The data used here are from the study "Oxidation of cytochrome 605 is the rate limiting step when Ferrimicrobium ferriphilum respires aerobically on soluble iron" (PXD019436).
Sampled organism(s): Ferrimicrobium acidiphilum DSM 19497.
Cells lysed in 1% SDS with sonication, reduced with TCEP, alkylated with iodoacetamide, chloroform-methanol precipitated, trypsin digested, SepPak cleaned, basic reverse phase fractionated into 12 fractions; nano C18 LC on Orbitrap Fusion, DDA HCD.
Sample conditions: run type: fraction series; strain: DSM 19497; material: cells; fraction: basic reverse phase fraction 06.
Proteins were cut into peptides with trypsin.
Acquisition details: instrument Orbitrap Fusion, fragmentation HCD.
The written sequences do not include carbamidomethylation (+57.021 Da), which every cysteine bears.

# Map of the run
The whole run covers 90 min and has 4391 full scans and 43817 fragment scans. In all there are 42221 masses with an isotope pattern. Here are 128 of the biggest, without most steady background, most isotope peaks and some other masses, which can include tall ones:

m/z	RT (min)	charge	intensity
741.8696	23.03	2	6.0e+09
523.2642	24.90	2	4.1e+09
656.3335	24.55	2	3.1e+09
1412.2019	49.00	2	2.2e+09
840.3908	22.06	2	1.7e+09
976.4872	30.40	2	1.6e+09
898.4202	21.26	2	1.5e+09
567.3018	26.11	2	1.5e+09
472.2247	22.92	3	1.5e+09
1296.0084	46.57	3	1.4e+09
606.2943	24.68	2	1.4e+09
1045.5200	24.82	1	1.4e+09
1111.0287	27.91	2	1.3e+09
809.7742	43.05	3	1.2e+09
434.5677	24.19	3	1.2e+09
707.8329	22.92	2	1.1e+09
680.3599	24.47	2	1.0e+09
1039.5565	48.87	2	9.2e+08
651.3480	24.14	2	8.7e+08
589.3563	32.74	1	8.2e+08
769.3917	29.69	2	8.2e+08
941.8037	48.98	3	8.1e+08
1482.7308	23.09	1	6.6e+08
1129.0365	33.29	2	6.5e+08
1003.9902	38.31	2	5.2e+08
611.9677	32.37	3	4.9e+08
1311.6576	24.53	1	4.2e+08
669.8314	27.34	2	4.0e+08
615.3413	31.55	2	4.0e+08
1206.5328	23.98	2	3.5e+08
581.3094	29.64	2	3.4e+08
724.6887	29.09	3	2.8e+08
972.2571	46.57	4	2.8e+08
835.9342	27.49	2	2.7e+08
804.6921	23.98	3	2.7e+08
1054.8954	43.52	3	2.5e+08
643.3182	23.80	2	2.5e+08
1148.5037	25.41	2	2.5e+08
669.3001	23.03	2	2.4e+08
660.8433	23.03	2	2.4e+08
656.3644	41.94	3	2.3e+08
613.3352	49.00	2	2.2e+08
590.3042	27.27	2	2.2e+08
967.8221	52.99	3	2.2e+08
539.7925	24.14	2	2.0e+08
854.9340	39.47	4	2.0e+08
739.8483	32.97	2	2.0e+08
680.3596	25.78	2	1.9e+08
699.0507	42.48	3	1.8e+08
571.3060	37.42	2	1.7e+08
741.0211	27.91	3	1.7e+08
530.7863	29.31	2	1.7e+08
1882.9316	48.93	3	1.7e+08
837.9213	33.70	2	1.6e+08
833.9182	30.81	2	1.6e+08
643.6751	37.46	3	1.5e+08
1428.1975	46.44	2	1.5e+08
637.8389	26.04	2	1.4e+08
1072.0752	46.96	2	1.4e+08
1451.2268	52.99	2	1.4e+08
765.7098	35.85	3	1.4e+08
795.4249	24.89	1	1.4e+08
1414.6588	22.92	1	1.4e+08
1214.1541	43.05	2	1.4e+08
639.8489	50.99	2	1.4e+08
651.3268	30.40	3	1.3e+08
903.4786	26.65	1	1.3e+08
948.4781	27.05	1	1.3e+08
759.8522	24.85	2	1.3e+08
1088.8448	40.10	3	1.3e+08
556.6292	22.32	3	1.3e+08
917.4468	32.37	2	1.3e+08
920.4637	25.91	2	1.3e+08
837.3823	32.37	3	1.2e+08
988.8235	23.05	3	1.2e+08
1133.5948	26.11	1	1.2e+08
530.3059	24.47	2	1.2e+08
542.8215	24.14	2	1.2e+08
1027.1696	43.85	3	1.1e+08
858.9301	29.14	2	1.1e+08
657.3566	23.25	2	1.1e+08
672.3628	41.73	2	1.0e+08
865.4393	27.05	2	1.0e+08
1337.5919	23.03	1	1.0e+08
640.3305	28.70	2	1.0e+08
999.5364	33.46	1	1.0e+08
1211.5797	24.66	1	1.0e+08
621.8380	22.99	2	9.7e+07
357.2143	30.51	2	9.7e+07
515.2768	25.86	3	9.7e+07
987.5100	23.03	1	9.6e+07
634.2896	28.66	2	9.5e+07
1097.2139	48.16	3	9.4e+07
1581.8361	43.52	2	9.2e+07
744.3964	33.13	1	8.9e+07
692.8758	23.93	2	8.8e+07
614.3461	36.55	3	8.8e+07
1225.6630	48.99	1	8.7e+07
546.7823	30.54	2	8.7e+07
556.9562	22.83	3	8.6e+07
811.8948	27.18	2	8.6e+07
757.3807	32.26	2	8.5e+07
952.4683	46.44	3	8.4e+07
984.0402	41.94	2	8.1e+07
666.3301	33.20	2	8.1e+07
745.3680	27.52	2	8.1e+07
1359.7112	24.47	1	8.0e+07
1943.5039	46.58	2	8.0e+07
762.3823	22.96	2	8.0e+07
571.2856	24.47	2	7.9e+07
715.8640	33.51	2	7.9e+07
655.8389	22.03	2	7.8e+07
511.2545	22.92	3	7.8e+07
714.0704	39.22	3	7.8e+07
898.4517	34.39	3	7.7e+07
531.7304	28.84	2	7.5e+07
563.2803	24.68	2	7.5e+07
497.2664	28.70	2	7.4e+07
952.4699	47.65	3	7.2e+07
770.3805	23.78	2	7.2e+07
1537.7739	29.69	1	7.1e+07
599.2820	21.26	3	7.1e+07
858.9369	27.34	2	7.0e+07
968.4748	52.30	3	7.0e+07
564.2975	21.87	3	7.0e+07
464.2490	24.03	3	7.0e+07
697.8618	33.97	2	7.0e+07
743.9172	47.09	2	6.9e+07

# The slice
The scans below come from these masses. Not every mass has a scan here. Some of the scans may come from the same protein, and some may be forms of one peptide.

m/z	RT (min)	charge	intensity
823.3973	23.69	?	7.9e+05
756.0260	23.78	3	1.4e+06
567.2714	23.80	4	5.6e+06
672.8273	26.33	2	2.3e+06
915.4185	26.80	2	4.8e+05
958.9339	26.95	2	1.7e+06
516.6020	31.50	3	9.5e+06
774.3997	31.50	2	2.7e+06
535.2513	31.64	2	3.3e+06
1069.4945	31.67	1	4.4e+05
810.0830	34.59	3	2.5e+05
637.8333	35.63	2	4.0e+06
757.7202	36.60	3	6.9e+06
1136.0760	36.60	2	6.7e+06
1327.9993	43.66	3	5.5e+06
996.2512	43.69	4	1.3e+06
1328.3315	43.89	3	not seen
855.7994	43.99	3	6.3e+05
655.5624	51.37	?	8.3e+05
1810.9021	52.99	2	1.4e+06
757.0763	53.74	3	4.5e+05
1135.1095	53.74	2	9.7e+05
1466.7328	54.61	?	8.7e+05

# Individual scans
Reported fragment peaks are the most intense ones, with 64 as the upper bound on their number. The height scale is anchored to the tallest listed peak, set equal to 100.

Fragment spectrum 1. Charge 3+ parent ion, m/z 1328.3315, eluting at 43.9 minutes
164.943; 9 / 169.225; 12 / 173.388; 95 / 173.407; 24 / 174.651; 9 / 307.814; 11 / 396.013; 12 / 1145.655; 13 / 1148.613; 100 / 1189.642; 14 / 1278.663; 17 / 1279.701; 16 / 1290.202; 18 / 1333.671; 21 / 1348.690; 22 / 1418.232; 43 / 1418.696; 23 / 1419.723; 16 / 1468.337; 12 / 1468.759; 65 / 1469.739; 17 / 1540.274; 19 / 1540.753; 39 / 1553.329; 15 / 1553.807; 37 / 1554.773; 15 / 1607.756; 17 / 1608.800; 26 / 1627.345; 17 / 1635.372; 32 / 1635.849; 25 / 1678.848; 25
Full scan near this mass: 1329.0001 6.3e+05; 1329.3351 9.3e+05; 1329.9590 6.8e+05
Ranked matches:
1) FAGSTYSYGITGLSGAHPLN[Deamidated]APIVGMAAEPGGTGYWLVAK [tentative]
Annotation:
ion	m/z
y(11)	1148.613
y(13)	1348.690
y(29)^2	1418.232
y(14)	1419.723
y(30)^2	1468.759
y(32)^2	1553.807
y(34)^2	1678.848

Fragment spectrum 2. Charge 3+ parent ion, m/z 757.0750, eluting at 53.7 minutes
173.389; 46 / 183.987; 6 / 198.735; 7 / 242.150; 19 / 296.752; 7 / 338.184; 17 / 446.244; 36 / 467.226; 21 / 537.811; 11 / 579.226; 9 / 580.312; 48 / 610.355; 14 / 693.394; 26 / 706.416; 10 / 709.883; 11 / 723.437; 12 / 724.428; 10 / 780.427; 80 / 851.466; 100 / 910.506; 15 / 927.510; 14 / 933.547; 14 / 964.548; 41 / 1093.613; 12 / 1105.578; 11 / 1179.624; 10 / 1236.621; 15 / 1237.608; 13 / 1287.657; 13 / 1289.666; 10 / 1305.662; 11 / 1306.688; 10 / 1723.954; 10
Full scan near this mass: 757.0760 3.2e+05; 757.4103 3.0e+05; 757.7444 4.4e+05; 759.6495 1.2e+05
Ranked matches:
1) LTVSNLLGEYSQLASLLEYR [good]
Annotation:
ion	m/z
int(QL)	242.150
y(2)	338.184
y(3)	467.226
y(9)-H2O^2	537.811
y(4)	580.312
b(6)-H2O	610.355
y(5)	693.394
b(7)-H2O	723.437
b(7)-NH3	724.428
y(6)	780.427
y(7)	851.466
b(9)-NH3	910.506
b(9)	927.510
y(8)	964.548
y(10)	1179.624
b(12)-H2O	1287.657
b(12)	1305.662

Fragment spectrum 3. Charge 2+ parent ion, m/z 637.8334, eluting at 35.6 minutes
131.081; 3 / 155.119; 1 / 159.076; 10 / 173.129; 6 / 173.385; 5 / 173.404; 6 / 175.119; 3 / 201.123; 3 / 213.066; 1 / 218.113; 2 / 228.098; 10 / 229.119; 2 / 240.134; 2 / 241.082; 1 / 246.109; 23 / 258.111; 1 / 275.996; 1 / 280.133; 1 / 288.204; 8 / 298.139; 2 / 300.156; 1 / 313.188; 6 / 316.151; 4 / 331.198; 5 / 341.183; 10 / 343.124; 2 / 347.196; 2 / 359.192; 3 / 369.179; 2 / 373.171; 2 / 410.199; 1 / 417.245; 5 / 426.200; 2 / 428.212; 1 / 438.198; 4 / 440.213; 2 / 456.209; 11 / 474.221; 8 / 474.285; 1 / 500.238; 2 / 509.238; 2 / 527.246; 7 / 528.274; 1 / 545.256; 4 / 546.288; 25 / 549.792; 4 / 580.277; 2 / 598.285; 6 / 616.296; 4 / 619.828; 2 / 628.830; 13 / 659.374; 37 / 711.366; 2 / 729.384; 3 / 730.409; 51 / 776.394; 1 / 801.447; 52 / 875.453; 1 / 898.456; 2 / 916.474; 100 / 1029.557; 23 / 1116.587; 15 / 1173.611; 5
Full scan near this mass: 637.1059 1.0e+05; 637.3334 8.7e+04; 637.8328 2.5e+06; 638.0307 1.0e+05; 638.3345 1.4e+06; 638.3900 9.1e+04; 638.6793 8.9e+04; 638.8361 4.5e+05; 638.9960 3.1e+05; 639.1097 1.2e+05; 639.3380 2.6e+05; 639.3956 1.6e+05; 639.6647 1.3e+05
Ranked matches:
1) TGSLDAALEELR [firm]
Annotation:
ion	m/z
a(2)	131.081
b(2)	159.076
int(SL-CO)	173.129
y(1)	175.119
int(SL)	201.123
a(3)	218.113
b(3)-H2O	228.098
int(LD)	229.119
b(3)	246.109
int(DAA)	258.111
y(2)	288.204
int(SLD-H2O)	298.139
int(LDA)	300.156
int(SLD)	316.151
a(4)	331.198
b(4)-H2O	341.183
b(4)	359.192
int(GSLD)	373.171
y(3)	417.245
b(5)-H2O	456.209
b(5)	474.221
b(6)-H2O	527.246
y(4)-H2O	528.274
b(6)	545.256
y(4)	546.288
y(10)-H2O^2	549.792
b(7)-H2O	598.285
b(7)	616.296
precursor-H2O^2	628.830
y(5)	659.374
b(8)-H2O	711.366
b(8)	729.384
y(6)	730.409
y(7)	801.447
y(8)-H2O	898.456
y(8)	916.474
y(9)	1029.557
y(10)	1116.587
y(11)	1173.611

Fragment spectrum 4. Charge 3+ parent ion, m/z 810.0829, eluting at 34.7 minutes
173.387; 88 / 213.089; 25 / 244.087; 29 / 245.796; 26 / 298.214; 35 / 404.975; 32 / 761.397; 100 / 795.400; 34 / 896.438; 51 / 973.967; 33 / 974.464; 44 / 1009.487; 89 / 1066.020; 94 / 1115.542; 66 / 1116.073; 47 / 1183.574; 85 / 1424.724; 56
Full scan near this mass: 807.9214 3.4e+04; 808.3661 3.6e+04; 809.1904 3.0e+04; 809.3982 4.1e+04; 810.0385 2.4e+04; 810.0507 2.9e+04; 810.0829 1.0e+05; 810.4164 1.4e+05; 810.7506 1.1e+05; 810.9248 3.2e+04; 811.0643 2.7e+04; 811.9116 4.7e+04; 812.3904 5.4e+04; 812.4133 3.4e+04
Ranked matches:
1) VVVLANDAELASNVEQ[Deamidated]ESLDRR [speculative]
2) VVVLAN[Deamidated]DAELASNVEQESLDRR [speculative]
3) VVVLANDAELASN[Deamidated]VEQESLDRR [speculative]
These differ only in where the modification sits.
Annotation for the leading candidate:
ion	m/z
b(3)	298.214
y(17)^2	973.967
y(17)^2+i	974.464
y(18)^2	1009.487
y(19)^2	1066.020
y(20)^2	1115.542

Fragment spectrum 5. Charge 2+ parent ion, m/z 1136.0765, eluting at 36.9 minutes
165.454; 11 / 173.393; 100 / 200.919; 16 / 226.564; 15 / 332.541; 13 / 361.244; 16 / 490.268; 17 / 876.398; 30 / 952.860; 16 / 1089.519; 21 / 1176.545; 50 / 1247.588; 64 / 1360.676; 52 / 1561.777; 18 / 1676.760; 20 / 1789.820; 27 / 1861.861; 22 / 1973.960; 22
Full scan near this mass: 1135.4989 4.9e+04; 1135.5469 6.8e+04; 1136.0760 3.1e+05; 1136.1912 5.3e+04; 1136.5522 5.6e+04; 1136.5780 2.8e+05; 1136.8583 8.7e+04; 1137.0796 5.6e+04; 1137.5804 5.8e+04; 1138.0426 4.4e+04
Ranked matches:
1) VVVLANDAELASNVEQESLDR [good]
Annotation:
ion	m/z
y(4)	490.268
y(7)	876.398
y(9)	1089.519
y(10)	1176.545
y(11)	1247.588
y(12)	1360.676
y(16)	1789.820
y(18)	1973.960

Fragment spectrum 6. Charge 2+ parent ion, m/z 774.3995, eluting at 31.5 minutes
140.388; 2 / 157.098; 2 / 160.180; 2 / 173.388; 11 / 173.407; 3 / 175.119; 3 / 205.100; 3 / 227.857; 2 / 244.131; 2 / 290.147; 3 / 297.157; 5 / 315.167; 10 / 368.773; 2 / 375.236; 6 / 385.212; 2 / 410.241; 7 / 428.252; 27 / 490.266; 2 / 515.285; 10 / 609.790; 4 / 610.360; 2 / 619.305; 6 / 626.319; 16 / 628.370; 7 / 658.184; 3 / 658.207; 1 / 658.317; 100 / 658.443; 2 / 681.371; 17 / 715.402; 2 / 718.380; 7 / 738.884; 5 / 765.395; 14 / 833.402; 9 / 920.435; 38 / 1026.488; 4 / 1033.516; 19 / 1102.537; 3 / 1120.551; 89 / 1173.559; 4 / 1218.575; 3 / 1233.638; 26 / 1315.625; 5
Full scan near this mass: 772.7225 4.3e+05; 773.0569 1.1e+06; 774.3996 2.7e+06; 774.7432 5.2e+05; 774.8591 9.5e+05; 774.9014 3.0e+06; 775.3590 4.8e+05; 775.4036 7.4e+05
Ranked matches:
1) ADKISLSDVEDSIR [firm]
Annotation:
ion	m/z
y(1)	175.119
int(DK)	244.131
b(3)-H2O	297.157
b(3)	315.167
y(3)	375.236
b(4)-H2O	410.241
b(4)	428.252
y(4)	490.266
b(5)	515.285
b(6)-H2O	610.360
y(5)	619.305
b(6)	628.370
y(12)^2	681.371
b(7)	715.402
y(6)	718.380
y(13)^2	738.884
precursor-H2O^2	765.395
y(7)	833.402
y(8)	920.435
y(9)	1033.516
y(10)-H2O	1102.537
y(10)	1120.551
b(11)	1173.559
y(11)	1233.638

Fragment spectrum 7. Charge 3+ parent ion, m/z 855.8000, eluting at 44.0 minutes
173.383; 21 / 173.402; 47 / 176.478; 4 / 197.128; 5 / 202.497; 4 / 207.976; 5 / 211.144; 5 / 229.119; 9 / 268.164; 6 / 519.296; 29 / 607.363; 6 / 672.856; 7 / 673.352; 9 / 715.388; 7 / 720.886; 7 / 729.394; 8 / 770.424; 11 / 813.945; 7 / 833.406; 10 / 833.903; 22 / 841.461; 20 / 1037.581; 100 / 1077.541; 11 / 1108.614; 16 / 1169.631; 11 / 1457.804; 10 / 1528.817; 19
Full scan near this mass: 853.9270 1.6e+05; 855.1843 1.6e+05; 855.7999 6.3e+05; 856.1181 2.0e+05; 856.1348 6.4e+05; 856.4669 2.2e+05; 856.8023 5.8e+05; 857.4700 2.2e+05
Ranked matches:
1) VETAQSGHPGLPLGLAPVAYTLFAR [good]
Annotation:
ion	m/z
int(PV)	197.128
int(LP)	211.144
b(2)	229.119
int(PGL)	268.164
y(9)^2	519.296
y(5)	607.363
b(14)^2	672.856
b(14)^2+i	673.352
b(15)-NH3^2	720.886
b(15)^2	729.394
y(6)	770.424
y(7)	841.461
y(9)	1037.581
b(11)	1077.541
y(10)	1108.614
b(16)	1528.817

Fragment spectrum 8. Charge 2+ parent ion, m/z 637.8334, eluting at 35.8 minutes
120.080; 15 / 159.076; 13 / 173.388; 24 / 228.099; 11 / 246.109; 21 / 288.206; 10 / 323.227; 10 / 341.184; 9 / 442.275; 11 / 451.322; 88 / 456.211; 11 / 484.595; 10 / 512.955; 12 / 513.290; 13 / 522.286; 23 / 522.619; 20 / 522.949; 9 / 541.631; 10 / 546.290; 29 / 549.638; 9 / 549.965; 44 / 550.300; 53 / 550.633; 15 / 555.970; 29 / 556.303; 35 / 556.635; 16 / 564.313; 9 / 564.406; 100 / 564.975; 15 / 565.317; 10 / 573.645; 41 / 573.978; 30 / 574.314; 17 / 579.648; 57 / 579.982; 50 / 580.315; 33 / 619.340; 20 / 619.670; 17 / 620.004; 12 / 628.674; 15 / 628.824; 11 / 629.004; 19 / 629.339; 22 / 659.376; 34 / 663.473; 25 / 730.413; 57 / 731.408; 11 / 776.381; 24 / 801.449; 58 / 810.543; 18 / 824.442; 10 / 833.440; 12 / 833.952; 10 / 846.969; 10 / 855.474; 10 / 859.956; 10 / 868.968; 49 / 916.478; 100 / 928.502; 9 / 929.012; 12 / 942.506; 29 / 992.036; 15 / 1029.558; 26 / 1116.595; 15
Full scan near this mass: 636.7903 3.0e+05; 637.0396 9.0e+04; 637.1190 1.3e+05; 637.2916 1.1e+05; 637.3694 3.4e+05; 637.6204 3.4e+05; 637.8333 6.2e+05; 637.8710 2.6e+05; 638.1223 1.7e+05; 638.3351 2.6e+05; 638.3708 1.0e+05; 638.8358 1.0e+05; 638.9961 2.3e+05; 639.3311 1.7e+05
Same precursor as scan 3 and at about the same time. Shared peaks include that scan's y(2), y(4), y(5), y(6), y(7), y(8), y(9) and y(10).
Ranked matches:
1) TGSLDAALEELR [firm]
Annotation:
ion	m/z
b(2)	159.076
b(3)-H2O	228.099
b(3)	246.109
y(2)	288.206
b(4)-H2O	341.184
b(5)-H2O	456.211
y(4)	546.290
precursor-H2O^2	628.824
y(5)	659.376
y(6)	730.413
y(7)	801.449
y(8)	916.478
y(9)	1029.558
y(10)	1116.595

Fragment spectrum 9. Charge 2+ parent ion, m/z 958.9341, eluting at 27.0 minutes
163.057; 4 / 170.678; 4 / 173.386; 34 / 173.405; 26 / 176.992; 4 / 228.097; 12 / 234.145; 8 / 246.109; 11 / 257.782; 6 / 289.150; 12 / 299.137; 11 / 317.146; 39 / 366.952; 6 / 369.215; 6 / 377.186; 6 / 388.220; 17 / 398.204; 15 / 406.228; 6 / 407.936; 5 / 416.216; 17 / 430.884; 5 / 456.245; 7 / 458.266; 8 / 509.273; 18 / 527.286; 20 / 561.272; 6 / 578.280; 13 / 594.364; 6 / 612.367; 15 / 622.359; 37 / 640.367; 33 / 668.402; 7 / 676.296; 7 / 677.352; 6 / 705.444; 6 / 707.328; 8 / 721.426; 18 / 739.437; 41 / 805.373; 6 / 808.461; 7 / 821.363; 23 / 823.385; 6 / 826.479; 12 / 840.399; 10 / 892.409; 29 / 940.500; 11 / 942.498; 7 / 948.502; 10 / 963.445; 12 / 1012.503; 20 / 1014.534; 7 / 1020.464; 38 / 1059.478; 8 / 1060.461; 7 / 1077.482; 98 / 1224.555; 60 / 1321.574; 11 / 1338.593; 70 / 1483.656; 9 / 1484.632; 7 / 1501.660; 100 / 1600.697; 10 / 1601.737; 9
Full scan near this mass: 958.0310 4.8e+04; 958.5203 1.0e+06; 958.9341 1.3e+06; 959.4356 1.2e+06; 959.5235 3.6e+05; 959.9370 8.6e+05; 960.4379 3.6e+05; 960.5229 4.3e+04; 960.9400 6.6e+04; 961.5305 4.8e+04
Ranked matches:
1) STGAVYNFGGAANEGDTASK [firm]
Annotation:
ion	m/z
b(3)-H2O	228.097
y(2)	234.145
b(3)	246.109
a(4)	289.150
b(4)-H2O	299.137
b(4)	317.146
int(VYN)	377.186
y(4)-H2O	388.220
b(5)-H2O	398.204
y(4)	406.228
b(5)	416.216
b(6)-H2O	561.272
y(6)	578.280
b(7)-NH3	676.296
y(7)	707.328
y(8)	821.363
b(8)	840.399
y(9)	892.409
y(10)	963.445
y(11)	1020.464
y(12)-H2O	1059.478
y(12)-NH3	1060.461
y(12)	1077.482
y(13)	1224.555
b(14)-H2O	1321.574
y(14)	1338.593
y(15)-H2O	1483.656
y(15)-NH3	1484.632
y(15)	1501.660

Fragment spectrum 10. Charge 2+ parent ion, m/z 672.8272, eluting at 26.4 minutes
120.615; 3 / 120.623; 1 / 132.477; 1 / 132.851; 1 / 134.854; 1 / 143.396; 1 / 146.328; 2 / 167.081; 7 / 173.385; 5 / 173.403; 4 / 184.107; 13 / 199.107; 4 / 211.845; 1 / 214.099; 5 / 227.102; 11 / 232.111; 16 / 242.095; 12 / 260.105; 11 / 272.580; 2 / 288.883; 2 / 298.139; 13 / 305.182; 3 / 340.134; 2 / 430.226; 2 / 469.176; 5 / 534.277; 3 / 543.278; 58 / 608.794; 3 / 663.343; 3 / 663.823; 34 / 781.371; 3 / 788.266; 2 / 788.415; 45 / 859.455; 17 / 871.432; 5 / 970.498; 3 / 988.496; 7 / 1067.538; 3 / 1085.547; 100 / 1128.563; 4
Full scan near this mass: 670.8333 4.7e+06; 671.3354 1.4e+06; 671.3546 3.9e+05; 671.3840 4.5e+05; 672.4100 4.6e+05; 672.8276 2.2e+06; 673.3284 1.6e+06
Ranked matches:
1) QMPEAPSLAN[Deamidated]SAK [good]
Annotation:
ion	m/z
int(PE-CO)	199.107
int(PE)	227.102
a(2)	232.111
b(2)-H2O	242.095
b(2)	260.105
int(PEA)	298.139
y(3)	305.182
b(3)-NH3	340.134
y(9)^2	430.226
b(4)-NH3	469.176
y(11)-H2O^2	534.277
y(11)^2	543.278
y(12)^2	608.794
precursor-H2O^2	663.823
y(8)	788.415
y(9)	859.455
y(10)	988.496
y(11)-H2O	1067.538
y(11)	1085.547

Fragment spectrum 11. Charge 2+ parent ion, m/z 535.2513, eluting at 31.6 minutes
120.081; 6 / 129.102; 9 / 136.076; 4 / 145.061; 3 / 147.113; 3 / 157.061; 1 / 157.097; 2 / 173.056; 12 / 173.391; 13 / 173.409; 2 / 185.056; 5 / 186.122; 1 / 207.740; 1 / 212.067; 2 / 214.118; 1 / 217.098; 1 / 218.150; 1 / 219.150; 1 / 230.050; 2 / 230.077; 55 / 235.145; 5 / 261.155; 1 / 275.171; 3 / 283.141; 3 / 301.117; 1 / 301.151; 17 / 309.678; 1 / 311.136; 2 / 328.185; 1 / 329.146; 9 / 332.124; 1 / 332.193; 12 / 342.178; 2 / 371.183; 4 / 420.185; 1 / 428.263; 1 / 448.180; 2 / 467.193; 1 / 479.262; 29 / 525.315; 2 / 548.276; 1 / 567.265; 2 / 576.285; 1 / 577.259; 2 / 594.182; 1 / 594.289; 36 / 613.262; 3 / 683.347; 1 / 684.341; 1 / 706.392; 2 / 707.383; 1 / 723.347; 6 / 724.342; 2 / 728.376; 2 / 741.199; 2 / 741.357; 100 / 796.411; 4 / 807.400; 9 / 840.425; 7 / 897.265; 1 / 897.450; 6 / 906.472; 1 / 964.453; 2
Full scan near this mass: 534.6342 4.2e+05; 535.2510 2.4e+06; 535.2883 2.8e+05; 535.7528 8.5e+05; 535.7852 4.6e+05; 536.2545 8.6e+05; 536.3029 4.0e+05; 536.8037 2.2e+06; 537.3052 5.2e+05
Ranked matches:
1) DGGVFN[Deamidated]FGGAK [firm]
Annotation:
ion	m/z
immonium F	120.081
y(1)-H2O	129.102
a(2)	145.061
y(1)	147.113
int(GV)	157.097
b(2)	173.056
b(3)-H2O	212.067
int(GGV)	214.118
y(2)	218.150
b(3)	230.077
y(3)	275.171
a(4)	301.151
b(4)-H2O	311.136
b(4)	329.146
y(4)	332.193
y(7)^2	371.183
int(FN[Deamidated]FG)	467.193
y(5)	479.262
y(6)-NH3	577.259
y(6)	594.289
y(7)	741.357
y(8)	840.425
y(9)	897.450

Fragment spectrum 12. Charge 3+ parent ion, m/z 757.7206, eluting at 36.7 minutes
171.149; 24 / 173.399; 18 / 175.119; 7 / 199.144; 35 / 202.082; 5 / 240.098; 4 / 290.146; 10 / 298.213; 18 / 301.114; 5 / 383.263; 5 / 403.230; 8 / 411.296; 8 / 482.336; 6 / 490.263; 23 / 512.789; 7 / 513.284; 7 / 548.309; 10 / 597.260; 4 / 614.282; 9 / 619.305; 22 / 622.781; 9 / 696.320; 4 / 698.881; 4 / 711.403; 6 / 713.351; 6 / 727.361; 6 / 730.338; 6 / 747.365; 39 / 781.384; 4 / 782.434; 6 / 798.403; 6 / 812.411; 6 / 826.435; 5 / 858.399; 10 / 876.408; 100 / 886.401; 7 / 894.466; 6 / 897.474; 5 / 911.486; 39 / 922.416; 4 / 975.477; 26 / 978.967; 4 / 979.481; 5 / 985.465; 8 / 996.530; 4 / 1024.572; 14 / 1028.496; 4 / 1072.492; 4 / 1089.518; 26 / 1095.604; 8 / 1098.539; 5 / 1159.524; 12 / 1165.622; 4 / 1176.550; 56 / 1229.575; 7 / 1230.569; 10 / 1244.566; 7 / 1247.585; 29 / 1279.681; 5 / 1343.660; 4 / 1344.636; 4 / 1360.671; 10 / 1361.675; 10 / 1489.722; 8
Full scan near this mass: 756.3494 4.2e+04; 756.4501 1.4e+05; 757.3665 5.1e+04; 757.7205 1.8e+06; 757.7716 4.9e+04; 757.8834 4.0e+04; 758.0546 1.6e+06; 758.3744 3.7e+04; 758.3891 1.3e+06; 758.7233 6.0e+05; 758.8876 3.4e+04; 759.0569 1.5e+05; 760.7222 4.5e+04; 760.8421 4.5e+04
The same neutral mass as scan 5, in a different charge state and at about the same time. Shared peaks include that scan's y(4), y(7), y(9), y(10), y(11) and y(12).
Ranked matches:
1) VVVLANDAELASNVEQESLDR [firm]
Annotation:
ion	m/z
a(2)	171.149
y(1)	175.119
b(2)	199.144
int(SN)	202.082
y(2)	290.146
b(3)	298.213
int(AND)	301.114
int(VVLA)	383.263
y(3)	403.230
b(4)	411.296
b(5)	482.336
y(4)	490.263
y(5)	619.305
b(7)	711.403
y(6)-NH3	730.338
y(6)	747.365
b(8)	782.434
y(7)-H2O	858.399
y(7)	876.408
y(16)-H2O^2	886.401
b(9)	911.486
y(17)-NH3^2	922.416
y(8)	975.477
y(18)-NH3^2	978.967
b(10)	1024.572
y(19)-NH3^2	1028.496
y(9)-NH3	1072.492
y(9)	1089.518
b(11)	1095.604
y(10)-NH3	1159.524
y(10)	1176.550
y(11)-H2O	1229.575
y(11)-NH3	1230.569
y(11)	1247.585
y(12)	1360.671
y(12)+i	1361.675
y(13)	1489.722

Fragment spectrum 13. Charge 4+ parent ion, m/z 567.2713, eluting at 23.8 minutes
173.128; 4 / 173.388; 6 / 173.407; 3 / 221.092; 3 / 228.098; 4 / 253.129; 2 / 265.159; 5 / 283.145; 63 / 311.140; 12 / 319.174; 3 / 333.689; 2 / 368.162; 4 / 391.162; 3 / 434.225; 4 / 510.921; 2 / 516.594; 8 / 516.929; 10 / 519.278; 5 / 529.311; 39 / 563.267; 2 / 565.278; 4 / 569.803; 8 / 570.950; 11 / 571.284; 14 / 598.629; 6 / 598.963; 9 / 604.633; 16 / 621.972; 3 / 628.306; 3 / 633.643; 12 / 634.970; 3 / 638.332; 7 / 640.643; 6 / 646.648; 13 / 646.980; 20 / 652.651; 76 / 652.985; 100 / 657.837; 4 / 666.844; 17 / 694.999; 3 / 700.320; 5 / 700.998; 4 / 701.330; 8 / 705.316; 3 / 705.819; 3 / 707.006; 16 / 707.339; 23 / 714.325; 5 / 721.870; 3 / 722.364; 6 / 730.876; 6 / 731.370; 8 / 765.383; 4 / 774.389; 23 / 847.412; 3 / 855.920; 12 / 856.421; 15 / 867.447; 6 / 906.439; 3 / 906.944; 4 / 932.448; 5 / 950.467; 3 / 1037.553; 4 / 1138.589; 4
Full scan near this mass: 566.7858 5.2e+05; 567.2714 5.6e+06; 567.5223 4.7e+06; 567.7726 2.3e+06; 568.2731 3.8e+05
Ranked matches:
1) FYGSTYSQGHTGLGGSHPISGR [firm]
Annotation:
ion	m/z
int(YG)	221.092
y(5)^2	265.159
a(2)	283.145
b(2)	311.140
y(3)	319.174
y(6)^2	333.689
b(3)	368.162
y(9)^2	434.225
y(16)^3	516.594
y(16)^3+i	516.929
y(11)^2	519.278
y(5)	529.311
y(12)^2	569.803
y(17)^3	570.950
y(17)^3+i	571.284
y(18)^3	604.633
y(19)^3	633.643
y(13)^2	638.332
y(20)^3	652.651
y(20)^3+i	652.985
y(14)-H2O^2	657.837
y(14)^2	666.844
b(13)^2	700.320
y(21)^3	707.006
y(21)^3+i	707.339
y(15)-H2O^2	721.870
y(15)-NH3^2	722.364
y(15)^2	730.876
y(16)-H2O^2	765.383
y(16)^2	774.389
y(17)-NH3^2	847.412
y(17)^2	855.920
y(17)^2+i	856.421
y(9)	867.447
y(18)^2	906.439
y(18)^2+i	906.944
y(11)	1037.553
y(12)	1138.589

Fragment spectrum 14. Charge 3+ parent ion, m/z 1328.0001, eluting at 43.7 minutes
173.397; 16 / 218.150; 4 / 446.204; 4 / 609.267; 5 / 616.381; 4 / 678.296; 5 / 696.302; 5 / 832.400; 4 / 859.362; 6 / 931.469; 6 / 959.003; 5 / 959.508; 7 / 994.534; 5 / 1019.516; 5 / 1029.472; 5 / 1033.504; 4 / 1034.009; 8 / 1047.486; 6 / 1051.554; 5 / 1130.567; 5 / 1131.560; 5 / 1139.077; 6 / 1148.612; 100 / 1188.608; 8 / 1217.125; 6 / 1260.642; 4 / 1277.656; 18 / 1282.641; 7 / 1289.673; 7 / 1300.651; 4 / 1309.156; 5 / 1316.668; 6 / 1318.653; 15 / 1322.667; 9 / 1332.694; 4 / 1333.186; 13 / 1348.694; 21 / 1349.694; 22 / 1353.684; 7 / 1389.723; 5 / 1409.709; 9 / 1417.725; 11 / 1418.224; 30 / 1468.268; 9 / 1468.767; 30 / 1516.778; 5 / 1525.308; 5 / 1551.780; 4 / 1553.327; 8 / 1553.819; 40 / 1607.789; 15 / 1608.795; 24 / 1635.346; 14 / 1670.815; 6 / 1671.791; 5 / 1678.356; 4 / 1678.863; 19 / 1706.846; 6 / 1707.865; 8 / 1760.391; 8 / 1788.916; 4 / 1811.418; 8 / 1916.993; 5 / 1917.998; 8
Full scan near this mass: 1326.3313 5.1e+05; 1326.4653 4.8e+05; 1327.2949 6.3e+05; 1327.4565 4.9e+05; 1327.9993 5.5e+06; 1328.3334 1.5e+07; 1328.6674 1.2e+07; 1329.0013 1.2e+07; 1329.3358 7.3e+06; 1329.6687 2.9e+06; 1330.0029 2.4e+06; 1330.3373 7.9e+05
Ranked matches:
1) FAGSTYSYGITGLSGAHPLNAPIVGMAAEPGGTGYWLVAK [good]
Annotation:
ion	m/z
y(2)	218.150
b(5)-H2O	446.204
b(6)-H2O	609.267
y(5)	616.381
b(7)-H2O	696.302
b(8)-H2O	859.362
y(19)^2	959.003
y(19)^2+i	959.508
y(9)	994.534
b(10)-H2O	1029.472
b(21)^2	1033.504
b(21)^2+i	1034.009
b(10)	1047.486
y(10)	1051.554
y(11)	1148.612
y(25)^2	1260.642
y(12)	1277.656
b(27)-NH3^2	1309.156
b(13)	1318.653
y(27)^2	1332.694
y(27)^2+i	1333.186
y(13)	1348.694
y(13)+i	1349.694
y(29)^2	1417.725
y(29)^2+i	1418.224
y(30)^2	1468.268
y(30)^2+i	1468.767
y(32)^2	1553.327
y(16)	1607.789
y(16)+i	1608.795
y(34)^2	1678.356
y(17)	1706.846
y(19)	1916.993
y(39)^2	1917.998

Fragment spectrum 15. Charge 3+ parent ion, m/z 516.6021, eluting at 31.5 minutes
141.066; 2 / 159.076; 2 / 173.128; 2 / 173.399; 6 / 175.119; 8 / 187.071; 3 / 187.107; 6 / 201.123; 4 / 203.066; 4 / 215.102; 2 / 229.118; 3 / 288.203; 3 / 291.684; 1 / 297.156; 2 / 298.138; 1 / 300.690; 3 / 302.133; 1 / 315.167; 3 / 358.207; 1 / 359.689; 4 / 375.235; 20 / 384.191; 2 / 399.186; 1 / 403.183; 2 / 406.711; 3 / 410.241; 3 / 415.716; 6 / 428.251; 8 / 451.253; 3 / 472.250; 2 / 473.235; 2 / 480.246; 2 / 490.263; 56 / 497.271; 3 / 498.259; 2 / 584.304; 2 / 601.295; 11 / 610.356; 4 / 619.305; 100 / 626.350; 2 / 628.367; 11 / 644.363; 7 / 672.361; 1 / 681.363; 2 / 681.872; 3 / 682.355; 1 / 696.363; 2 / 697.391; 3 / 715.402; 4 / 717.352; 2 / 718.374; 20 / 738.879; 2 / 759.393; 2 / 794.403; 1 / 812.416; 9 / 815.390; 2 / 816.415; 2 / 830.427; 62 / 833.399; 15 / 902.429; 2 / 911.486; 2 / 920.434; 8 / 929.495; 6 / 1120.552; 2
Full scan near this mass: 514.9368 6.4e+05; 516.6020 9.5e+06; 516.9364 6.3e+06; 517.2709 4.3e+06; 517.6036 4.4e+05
Same neutral mass as scan 6, at another charge and at about the same time. Recurring here: scan 6's y(4), y(5), y(6), y(7), y(8), y(10), y(12)^2 and y(13)^2.
Ranked matches:
1) ADKISLSDVEDSIR [firm]
Annotation:
ion	m/z
a(2)	159.076
int(IS-CO)	173.128
y(1)	175.119
b(2)	187.071
int(DV-CO)	187.107
int(IS)	201.123
int(SD)	203.066
int(DV)	215.102
int(VE)	229.118
y(2)	288.203
b(3)-H2O	297.156
b(3)-NH3	298.138
int(SDV)	302.133
b(3)	315.167
b(7)^2	358.207
y(6)^2	359.689
y(3)	375.235
int(SLSD)	403.183
b(8)-H2O^2	406.711
b(4)-H2O	410.241
b(8)^2	415.716
b(4)	428.251
y(4)-H2O	472.250
y(4)-NH3	473.235
y(4)	490.263
b(5)-H2O	497.271
b(5)-NH3	498.259
y(5)-H2O	601.295
b(6)-H2O	610.356
y(5)	619.305
b(6)	628.367
y(12)-H2O^2	672.361
y(12)^2	681.363
b(7)-H2O	697.391
b(7)	715.402
y(6)	718.374
y(13)^2	738.879
b(8)-H2O	812.416
y(7)-H2O	815.390
b(8)	830.427
y(7)	833.399
y(8)-H2O	902.429
b(9)-H2O	911.486
y(8)	920.434
b(9)	929.495
y(10)	1120.552

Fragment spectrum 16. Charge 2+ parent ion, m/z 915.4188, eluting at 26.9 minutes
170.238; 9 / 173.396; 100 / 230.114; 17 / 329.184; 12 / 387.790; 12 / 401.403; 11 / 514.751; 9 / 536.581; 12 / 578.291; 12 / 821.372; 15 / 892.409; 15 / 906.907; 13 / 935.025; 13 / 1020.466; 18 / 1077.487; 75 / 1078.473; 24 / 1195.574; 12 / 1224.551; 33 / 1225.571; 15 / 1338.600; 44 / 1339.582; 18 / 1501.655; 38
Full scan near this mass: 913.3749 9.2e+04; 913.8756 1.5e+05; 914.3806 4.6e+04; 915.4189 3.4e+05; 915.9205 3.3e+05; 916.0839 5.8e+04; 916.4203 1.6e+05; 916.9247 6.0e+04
Relative to scan 9, this peptide measures about 87.03 Da lighter. Shared peaks include that scan's y(8), y(9), y(11), y(12), y(13), y(14) and y(15). Shifted by that mass: scan 9's b(4) to 230.114 (b(3) here), b(5) to 329.184 (b(4) here).
Ranked matches:
1) TGAVYNFGGAANEGDTASK [good]
Annotation:
ion	m/z
b(3)	230.114
b(4)	329.184
y(8)	821.372
y(9)	892.409
precursor-NH3^2	906.907
y(11)	1020.466
y(12)	1077.487
y(13)	1224.551
y(14)	1338.600
y(15)	1501.655

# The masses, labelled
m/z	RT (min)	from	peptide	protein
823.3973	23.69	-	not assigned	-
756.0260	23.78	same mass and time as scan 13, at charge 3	FYGSTYSQGHTGLGGSHPISGR	SCP domain-containing protein (A0A0D8FR53)
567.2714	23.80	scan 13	FYGSTYSQGHTGLGGSHPISGR	SCP domain-containing protein (A0A0D8FR53)
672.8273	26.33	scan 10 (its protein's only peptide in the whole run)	QMPEAPSLAN[Deamidated]SAK	Formiminotransferase-cyclodeaminase (A0A0D8FTS9) (rests on one peptide)
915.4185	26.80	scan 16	TGAVYNFGGAANEGDTASK	SCP domain-containing protein (A0A0D8FR53)
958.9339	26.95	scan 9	STGAVYNFGGAANEGDTASK	SCP domain-containing protein (A0A0D8FR53)
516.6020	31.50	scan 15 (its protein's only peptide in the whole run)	ADKISLSDVEDSIR	Uncharacterized protein (A0A0D8FXJ5) (rests on one peptide)
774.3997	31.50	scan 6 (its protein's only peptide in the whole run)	ADKISLSDVEDSIR	Uncharacterized protein (A0A0D8FXJ5) (rests on one peptide)
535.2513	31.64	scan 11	DGGVFN[Deamidated]FGGAK	SCP domain-containing protein (A0A0D8FR53)
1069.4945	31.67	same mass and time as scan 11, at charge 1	DGGVFN[Deamidated]FGGAK	SCP domain-containing protein (A0A0D8FR53)
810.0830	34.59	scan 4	VVVLANDAELASNVEQ[Deamidated]ESLDRR (only a guess)	atpC, if the peptide is right
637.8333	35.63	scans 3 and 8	TGSLDAALEELR	Gluconeogenesis factor (A0A0D8FUA0)
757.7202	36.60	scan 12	VVVLANDAELASNVEQESLDR	atpC
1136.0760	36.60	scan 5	VVVLANDAELASNVEQESLDR	atpC
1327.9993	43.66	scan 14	FAGSTYSYGITGLSGAHPLNAPIVGMAAEPGGTGYWLVAK	SCP domain-containing protein (A0A0D8FR53)
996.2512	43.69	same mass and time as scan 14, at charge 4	FAGSTYSYGITGLSGAHPLNAPIVGMAAEPGGTGYWLVAK	SCP domain-containing protein (A0A0D8FR53)
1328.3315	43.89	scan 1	FAGSTYSYGITGLSGAHPLN[Deamidated]APIVGMAAEPGGTGYWLVAK (only a guess)	SCP domain-containing protein (A0A0D8FR53), if the peptide is right
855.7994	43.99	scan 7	VETAQSGHPGLPLGLAPVAYTLFAR	tkt3
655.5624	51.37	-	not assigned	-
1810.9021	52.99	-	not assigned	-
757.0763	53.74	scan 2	LTVSNLLGEYSQLASLLEYR	Gluconeogenesis factor (A0A0D8FUA0)
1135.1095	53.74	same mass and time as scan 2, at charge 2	LTVSNLLGEYSQLASLLEYR	Gluconeogenesis factor (A0A0D8FUA0)
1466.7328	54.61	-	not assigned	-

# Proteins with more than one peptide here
- Scans 2, 3 and 8: 2 peptides of Gluconeogenesis factor (FEAC_13550, A0A0D8FUA0). These scans cover residues 57-76 and 99-110 of its 296 residues.
- Scans 9, 11, 13, 14 and 16: 5 peptides of SCP domain-containing protein (FEAC_26540, A0A0D8FR53). These scans cover residues 124-174, 237-258 and 276-295 of its 618 residues. Scan 1 may belong here too.